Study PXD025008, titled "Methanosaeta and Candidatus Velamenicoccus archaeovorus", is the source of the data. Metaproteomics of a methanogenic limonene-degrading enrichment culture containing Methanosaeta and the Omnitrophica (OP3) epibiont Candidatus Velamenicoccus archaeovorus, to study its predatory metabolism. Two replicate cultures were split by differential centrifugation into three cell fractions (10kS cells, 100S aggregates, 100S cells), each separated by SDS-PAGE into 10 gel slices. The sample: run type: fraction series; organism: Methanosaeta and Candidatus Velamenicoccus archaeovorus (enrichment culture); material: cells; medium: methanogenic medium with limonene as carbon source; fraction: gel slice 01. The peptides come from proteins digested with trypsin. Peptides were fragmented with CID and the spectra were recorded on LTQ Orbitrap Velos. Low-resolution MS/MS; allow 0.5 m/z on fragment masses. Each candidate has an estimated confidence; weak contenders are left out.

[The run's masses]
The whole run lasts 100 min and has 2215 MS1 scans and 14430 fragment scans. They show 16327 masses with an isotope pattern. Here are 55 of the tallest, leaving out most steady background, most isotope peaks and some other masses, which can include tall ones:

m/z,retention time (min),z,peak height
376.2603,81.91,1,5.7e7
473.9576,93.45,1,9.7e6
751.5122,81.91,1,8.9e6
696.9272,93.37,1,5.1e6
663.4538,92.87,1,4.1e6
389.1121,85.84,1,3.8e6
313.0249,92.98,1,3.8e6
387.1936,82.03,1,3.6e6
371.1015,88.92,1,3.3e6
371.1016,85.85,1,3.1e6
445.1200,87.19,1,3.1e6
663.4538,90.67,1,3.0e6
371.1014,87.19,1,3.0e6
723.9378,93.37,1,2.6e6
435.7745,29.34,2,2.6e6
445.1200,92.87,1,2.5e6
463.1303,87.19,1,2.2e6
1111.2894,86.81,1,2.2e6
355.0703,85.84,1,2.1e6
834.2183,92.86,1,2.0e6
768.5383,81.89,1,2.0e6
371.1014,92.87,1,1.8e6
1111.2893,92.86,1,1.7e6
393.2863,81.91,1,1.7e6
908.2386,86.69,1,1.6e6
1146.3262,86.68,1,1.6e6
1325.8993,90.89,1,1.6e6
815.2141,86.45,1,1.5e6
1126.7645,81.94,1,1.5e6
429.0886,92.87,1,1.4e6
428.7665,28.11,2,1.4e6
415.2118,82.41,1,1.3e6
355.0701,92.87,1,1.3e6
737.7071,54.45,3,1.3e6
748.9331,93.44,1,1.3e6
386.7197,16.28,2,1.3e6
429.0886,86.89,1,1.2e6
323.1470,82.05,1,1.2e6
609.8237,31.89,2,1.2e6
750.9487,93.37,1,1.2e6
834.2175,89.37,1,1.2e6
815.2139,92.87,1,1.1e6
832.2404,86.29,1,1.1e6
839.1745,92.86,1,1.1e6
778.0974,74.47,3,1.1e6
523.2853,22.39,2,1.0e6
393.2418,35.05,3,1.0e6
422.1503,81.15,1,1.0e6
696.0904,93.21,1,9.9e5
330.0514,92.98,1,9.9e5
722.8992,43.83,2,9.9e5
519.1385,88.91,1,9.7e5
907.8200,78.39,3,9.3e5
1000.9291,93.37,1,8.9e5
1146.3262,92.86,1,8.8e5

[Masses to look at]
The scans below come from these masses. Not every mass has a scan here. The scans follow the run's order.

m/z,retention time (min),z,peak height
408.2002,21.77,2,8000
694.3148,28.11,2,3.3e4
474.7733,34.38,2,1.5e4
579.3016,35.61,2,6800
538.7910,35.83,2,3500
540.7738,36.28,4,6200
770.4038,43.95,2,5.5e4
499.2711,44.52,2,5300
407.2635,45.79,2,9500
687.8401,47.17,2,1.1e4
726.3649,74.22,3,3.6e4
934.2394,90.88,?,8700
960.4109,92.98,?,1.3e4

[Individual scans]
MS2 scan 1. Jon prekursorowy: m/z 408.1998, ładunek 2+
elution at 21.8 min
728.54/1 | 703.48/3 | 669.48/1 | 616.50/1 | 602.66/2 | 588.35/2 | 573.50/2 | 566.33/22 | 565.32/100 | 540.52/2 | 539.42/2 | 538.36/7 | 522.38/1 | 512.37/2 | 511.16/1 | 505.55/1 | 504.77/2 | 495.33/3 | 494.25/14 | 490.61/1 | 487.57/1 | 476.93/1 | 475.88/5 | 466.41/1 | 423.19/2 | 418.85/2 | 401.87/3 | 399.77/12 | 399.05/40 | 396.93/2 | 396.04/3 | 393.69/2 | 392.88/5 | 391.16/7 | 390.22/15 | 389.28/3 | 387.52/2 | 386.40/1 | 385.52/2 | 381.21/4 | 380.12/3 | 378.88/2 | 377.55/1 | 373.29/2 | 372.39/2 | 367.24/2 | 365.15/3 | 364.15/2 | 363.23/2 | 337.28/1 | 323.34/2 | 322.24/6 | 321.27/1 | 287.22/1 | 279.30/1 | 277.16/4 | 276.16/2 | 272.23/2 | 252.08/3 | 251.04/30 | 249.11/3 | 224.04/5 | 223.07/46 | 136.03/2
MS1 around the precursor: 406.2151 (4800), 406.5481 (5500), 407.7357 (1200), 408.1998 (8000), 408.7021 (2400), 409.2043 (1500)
Best hit: SYAAFEK [99%]
Peak assignments: a2 (223.07) | b2 (251.04) | b3 (322.24) | p-H2O 2+ (399.05) | y3 (423.19) | y4 (494.25) | y4 M+1 (495.33) | y5 (565.32) | y5 M+1 (566.33)

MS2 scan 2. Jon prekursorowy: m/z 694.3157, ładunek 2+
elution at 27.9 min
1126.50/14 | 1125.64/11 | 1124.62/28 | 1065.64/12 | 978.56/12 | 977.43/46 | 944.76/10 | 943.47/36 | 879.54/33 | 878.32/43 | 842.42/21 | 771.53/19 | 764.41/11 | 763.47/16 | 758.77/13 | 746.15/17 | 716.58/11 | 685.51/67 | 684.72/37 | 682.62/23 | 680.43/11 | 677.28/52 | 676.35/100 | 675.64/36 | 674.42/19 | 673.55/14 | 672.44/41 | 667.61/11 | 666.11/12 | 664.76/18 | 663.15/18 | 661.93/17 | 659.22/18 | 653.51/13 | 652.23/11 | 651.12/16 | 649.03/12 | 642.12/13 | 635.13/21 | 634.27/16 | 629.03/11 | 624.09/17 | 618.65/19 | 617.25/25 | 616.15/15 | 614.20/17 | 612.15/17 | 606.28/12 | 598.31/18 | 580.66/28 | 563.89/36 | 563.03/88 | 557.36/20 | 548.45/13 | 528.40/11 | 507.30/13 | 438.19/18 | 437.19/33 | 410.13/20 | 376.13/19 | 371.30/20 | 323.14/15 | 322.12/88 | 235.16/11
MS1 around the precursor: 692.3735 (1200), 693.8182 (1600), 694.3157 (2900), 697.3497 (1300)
Best hit: YVM(+15.99)VDQQMATGK as its M+1 isotope [60%] or YVM(+15.99)VDQ(+0.98)QMATGK [30%]
A deamidated peptide is hard to tell from a heavier isotope of the unmodified one.
Peak assignments (best match): a2 (235.16) | y4 (376.13) | b3 (410.13) | y5 (507.30) | y10 2+ (563.03) | b5-H2O (606.28) | y6-H2O (617.25) | b5 (624.09) | y6 (635.13) | p-H2O 2+ (684.72) | y7 (763.47) | y8 (878.32) | y9 (977.43) | y9 M+1 (978.56)

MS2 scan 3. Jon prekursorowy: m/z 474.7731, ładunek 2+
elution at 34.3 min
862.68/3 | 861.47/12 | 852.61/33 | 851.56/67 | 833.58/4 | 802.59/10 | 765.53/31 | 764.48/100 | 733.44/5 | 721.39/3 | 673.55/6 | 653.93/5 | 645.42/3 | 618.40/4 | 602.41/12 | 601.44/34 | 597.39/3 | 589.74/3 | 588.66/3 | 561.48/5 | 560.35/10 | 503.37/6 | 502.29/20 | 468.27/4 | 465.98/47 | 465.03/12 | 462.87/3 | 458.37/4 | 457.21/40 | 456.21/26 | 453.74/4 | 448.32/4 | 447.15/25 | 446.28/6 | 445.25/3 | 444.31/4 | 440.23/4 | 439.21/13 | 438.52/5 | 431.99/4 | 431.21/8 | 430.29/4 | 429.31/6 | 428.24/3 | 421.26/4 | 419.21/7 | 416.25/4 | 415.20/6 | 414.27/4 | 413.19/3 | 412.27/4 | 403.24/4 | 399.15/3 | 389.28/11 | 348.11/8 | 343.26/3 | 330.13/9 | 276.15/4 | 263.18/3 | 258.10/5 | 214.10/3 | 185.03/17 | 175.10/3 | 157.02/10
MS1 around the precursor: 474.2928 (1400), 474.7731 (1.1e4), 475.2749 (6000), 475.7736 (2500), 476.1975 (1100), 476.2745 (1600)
Best hit: PSYVILEK [99%]
Peak assignments: a2 (157.02) | b2 (185.03) | y2-H2O (258.10) | y2 (276.15) | b3-H2O (330.13) | b3 (348.11) | y3 (389.28) | b4-H2O (429.31) | b4 (447.15) | b4 M+1 (448.32) | p-H2O 2+ (465.98) | y4 (502.29) | y4 M+1 (503.37) | b5 (560.35) | b5 M+1 (561.48) | y5 (601.44) | y5 M+1 (602.41) | b6 (673.55) | y6 (764.48) | y6 M+1 (765.53) | b7 (802.59) | y7-H2O (833.58) | y7 (851.56) | y7 M+1 (852.61)

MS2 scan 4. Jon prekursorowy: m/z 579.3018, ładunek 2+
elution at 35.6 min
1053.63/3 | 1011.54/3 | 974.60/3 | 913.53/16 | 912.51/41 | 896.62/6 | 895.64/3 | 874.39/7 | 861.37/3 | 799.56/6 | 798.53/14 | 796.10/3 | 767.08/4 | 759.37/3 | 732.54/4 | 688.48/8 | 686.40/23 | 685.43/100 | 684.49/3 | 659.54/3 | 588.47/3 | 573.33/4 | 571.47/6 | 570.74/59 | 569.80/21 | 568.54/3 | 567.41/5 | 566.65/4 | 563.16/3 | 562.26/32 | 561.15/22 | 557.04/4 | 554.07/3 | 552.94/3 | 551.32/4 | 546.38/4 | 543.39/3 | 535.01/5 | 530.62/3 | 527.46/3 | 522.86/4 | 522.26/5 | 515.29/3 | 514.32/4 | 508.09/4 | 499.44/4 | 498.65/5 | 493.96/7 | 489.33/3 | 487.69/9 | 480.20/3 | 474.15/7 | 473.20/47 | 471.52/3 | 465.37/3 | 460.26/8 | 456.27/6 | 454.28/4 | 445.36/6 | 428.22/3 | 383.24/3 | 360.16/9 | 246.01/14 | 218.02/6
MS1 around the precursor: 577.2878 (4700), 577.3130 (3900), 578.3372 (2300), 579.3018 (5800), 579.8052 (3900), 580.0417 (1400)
Best hit: NMNIPAGALEK [99%]
Peak assignments: a2 (218.02) | b2 (246.01) | b3 (360.16) | b4-NH3 (456.27) | y4 (460.26) | b4 (473.20) | b4 M+1 (474.15) | y10 2+ (522.26) | y7 (685.43) | y7 M+1 (686.40) | y8 (798.53) | y8 M+1 (799.56) | y9 (912.51) | y9 M+1 (913.53) | b10 (1011.54)

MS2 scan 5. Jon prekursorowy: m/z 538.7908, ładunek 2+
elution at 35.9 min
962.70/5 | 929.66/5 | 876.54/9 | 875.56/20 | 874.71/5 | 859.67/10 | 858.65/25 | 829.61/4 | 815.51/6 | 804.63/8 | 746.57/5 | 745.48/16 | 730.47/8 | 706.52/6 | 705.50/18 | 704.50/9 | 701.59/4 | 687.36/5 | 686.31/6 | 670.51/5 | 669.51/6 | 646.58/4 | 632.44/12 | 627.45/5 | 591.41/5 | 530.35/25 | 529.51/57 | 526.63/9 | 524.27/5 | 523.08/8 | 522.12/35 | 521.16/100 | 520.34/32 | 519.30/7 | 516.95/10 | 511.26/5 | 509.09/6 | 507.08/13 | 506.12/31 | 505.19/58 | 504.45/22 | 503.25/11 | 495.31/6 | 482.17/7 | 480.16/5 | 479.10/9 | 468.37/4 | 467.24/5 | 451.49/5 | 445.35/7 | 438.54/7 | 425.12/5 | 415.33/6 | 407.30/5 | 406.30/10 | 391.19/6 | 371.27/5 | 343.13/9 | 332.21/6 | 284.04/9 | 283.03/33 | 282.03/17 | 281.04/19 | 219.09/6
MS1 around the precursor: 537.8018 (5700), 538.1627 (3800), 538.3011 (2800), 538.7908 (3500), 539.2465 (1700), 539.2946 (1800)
Best hit: AM(+15.99)ILQLESR [99%]
Peak assignments: b2 (219.09) | b3 (332.21) | y3 (391.19) | b4 (445.35) | y8 2+ (503.25) | y4 (504.45) | p-H2O 2+ (529.51) | y5 (632.44) | b6-NH3 (669.51) | y6 (745.48) | y6 M+1 (746.57) | b7 (815.51) | y7 (858.65) | y7 M+1 (859.67)

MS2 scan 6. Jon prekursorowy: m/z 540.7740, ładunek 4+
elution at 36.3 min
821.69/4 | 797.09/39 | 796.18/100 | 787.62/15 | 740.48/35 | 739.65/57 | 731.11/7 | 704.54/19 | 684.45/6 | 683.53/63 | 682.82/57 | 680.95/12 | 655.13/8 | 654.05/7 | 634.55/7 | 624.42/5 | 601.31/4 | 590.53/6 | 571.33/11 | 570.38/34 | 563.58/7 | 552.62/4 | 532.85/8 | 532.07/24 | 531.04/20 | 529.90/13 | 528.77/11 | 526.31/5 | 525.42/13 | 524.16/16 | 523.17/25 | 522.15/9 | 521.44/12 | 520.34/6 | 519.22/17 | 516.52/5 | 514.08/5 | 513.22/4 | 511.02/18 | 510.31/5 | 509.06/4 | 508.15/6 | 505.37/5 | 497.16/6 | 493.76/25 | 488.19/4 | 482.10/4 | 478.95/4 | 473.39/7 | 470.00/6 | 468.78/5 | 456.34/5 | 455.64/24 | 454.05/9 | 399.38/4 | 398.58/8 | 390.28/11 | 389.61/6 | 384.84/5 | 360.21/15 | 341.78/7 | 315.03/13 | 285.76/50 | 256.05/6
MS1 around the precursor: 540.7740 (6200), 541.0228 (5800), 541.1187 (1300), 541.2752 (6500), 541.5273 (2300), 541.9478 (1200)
Best hit: RGM(+15.99)TGYNPYVHAGGIPLGQR [99%]
Peak assignments: y5 2+ (285.76) | y3 (360.21) | b7 2+ (398.58) | y13 3+ or b12 3+ (455.64) | y4 (473.39) | b5 (519.22) | b5 M+1 (520.34) | b9 2+ (528.77) | y5 (570.38) | y5 M+1 (571.33) | y12 2+ (634.55) | y6 (683.53) | y6 M+1 (684.45) | b14 2+ or y14 2+ (739.65) | y7 (740.48) | b15 2+ (796.18)

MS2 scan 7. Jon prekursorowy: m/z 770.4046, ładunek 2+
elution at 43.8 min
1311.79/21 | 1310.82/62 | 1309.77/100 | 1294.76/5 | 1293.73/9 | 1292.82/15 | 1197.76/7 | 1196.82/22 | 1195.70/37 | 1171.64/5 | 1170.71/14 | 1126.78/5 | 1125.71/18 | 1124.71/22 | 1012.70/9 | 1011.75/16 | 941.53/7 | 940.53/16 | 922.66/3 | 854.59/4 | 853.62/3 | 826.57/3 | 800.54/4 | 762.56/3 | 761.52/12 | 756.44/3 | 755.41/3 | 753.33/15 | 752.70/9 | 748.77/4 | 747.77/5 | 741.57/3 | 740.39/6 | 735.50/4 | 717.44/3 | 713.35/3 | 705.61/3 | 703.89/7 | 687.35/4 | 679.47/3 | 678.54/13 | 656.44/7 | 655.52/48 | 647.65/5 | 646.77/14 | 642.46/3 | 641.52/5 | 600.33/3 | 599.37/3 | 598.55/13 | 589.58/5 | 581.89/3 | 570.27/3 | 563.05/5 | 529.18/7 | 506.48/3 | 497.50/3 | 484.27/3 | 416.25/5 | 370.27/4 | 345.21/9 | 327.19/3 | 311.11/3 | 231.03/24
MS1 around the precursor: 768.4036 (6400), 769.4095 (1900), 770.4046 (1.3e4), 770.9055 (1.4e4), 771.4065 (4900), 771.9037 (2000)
Best hit: ALGKPTGDLSALANPD [99%]
Peak assignments: y2 (231.03) | y3-H2O (327.19) | y3 (345.21) | b4 (370.27) | y4 (416.25) | y5 (529.18) | b13 2+ (598.55) | y6 (600.33) | b14 2+ (655.52) | y14 2+ (678.54) | y7 (687.35) | b8 (740.39) | b8 M+1 (741.57) | p-H2O 2+ (761.52) | y8 (800.54) | b9 (853.62) | b10-H2O (922.66) | b10 (940.53) | b10 M+1 (941.53) | b11 (1011.75) | b11 M+1 (1012.70) | b12 (1124.71) | b12 M+1 (1125.71) | y12 (1170.71) | y12 M+1 (1171.64) | b13 (1195.70) | b13 M+1 (1196.82) | b14-NH3 (1292.82) | b14-NH3 M+1 (1293.73) | b14 (1309.77) | b14 M+1 (1310.82)

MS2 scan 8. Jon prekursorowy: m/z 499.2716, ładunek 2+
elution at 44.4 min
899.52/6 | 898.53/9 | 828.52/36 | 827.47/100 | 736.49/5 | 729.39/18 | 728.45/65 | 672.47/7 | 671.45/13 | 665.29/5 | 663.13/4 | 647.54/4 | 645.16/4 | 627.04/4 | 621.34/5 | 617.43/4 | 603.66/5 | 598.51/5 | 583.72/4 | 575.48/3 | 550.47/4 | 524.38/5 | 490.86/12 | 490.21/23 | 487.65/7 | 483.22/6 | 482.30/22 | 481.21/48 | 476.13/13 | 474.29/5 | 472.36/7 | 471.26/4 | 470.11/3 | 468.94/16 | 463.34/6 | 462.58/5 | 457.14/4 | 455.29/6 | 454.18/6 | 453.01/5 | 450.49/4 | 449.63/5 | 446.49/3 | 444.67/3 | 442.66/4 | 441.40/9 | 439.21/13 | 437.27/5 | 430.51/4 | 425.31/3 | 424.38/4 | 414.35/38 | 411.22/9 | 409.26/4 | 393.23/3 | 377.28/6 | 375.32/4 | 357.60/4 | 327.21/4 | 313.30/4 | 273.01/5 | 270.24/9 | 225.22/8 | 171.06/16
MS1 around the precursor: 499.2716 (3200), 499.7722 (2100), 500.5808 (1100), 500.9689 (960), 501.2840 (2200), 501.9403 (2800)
Best hit: VAVGFFTEK [99%]
Peak assignments: b2 (171.06) | b3 (270.24) | b4 (327.21) | y3 (377.28) | y7 2+ (414.35) | b5 (474.29) | p-H2O 2+ (490.21) | y4 (524.38) | b6 (621.34) | y5 (671.45) | y5 M+1 (672.47) | y6 (728.45) | y6 M+1 (729.39) | y7 (827.47) | y7 M+1 (828.52) | y8 (898.53) | y8 M+1 (899.52)

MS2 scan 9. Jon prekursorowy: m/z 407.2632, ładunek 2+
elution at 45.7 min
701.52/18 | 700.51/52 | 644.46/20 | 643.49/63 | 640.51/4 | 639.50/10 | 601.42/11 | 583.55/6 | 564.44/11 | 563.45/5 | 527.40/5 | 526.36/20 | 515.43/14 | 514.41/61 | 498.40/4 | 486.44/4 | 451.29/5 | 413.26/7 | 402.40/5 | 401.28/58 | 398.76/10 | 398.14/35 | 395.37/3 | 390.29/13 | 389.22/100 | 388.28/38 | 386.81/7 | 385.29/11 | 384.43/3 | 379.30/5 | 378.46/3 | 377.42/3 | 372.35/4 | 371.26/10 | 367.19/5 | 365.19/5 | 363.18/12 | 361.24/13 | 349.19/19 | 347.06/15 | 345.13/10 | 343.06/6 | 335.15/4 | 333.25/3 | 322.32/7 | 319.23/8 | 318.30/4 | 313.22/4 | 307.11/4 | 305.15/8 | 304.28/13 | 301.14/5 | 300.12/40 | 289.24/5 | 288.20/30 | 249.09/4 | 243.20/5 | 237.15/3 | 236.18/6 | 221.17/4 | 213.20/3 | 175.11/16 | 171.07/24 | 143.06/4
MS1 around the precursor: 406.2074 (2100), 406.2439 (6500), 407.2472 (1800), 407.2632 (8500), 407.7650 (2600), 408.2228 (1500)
Best hit: LGELLLR [90%] or IGEIILR [5%]
Mass alone cannot separate the I and L versions.
Peak assignments (best match): a2 (143.06) | b2 (171.07) | y1 (175.11) | y2 (288.20) | b3 (300.12) | a4 (385.29) | p-H2O 2+ (398.14) | y3 (401.28) | y3 M+1 (402.40) | b4 (413.26) | y4 (514.41) | y4 M+1 (515.43) | b5 (526.36) | b5 M+1 (527.40) | b6 (639.50) | b6 M+1 (640.51) | y5 (643.49) | y5 M+1 (644.46) | y6 (700.51) | y6 M+1 (701.52)

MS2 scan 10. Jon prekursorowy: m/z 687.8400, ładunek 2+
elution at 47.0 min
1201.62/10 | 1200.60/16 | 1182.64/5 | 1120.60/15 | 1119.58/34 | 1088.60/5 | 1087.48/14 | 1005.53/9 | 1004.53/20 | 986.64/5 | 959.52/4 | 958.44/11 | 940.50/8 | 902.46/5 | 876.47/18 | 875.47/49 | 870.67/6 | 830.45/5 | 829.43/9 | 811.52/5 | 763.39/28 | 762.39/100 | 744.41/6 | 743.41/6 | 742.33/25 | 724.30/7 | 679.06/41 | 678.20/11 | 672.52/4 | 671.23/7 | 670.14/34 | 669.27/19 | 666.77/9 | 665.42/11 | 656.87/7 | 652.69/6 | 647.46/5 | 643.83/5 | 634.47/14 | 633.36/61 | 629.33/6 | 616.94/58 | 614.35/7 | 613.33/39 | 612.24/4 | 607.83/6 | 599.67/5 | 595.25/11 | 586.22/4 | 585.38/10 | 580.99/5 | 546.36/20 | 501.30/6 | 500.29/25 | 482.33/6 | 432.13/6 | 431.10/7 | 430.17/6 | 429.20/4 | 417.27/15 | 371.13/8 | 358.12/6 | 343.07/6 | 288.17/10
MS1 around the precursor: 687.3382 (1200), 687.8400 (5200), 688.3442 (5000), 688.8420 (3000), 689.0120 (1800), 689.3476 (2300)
Best hit: AALDEIESEEIR [99%]
Peak assignments: y2 (288.17) | b4 (371.13) | y3 (417.27) | b5-H2O (482.33) | b5 (500.29) | b5 M+1 (501.30) | y4 (546.36) | a6 (585.38) | b6-H2O (595.25) | b6 (613.33) | b6 M+1 (614.35) | y10 2+ (616.94) | y5 (633.36) | y5 M+1 (634.47) | p-H2O 2+ (679.06) | b7-H2O (724.30) | b7 (742.33) | b7 M+1 (743.41) | y6-H2O (744.41) | y6 (762.39) | y6 M+1 (763.39) | b8-H2O (811.52) | b8 (829.43) | b8 M+1 (830.45) | y7 (875.47) | y7 M+1 (876.47) | b9-H2O (940.50) | b9 (958.44) | b9 M+1 (959.52) | y8-H2O (986.64) | y8 (1004.53) | y8 M+1 (1005.53) | b10 (1087.48) | b10 M+1 (1088.60) | y9 (1119.58) | y9 M+1 (1120.60) | b11-H2O (1182.64) | b11 (1200.60) | b11 M+1 (1201.62)

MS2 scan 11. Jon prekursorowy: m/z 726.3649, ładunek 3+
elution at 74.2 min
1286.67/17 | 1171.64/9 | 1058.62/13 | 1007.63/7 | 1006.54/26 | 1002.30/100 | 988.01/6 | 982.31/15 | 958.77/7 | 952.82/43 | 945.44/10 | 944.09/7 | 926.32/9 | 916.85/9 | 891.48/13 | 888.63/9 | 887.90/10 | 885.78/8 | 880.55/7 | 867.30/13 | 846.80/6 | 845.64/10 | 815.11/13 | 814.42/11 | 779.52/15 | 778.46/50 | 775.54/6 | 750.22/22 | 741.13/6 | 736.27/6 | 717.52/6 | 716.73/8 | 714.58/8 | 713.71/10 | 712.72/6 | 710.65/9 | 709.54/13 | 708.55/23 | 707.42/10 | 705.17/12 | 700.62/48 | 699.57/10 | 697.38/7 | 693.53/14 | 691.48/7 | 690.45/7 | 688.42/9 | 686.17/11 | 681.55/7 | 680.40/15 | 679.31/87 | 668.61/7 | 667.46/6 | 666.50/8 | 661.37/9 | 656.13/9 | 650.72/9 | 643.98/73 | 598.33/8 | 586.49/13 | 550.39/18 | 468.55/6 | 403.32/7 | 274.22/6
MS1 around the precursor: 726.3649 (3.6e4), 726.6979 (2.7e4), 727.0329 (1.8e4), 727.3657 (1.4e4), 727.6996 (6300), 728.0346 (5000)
Best hit: VDMVQDKELIDLVEM(+15.99)EVR [99%]
Peak assignments: y2 (274.22) | y3 (403.32) | y4 (550.39) | b10 2+ (586.49) | b11 2+ (643.98) | y5-H2O (661.37) | y5 (679.31) | y5 M+1 (680.40) | b6 (688.42) | b12-H2O 2+ (691.48) | y17 3+ (693.53) | b12 2+ (700.62) | b13-H2O 2+ (741.13) | b13 2+ (750.22) | y6 (778.46) | y6 M+1 (779.52) | b14 2+ (814.42) | y14 2+ (867.30) | b15 2+ (887.90) | y7 (891.48) | y15 2+ (916.85) | b8 (945.44) | b16 2+ (952.82) | y16 2+ (982.31) | b17 2+ (1002.30) | y8 (1006.54) | y8 M+1 (1007.63) | b9 (1058.62) | b10 (1171.64) | b11 (1286.67)

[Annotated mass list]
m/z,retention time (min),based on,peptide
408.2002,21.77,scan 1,SYAAFEK
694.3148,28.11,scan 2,YVM(+15.99)VDQQMATGK as its M+1 isotope (uncertain)
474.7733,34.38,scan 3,PSYVILEK
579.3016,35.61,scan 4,NMNIPAGALEK
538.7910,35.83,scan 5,AM(+15.99)ILQLESR
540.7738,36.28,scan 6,RGM(+15.99)TGYNPYVHAGGIPLGQR
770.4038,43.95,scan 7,ALGKPTGDLSALANPD
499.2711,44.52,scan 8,VAVGFFTEK
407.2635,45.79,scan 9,LGELLLR
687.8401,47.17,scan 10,AALDEIESEEIR
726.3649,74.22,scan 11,VDMVQDKELIDLVEM(+15.99)EVR
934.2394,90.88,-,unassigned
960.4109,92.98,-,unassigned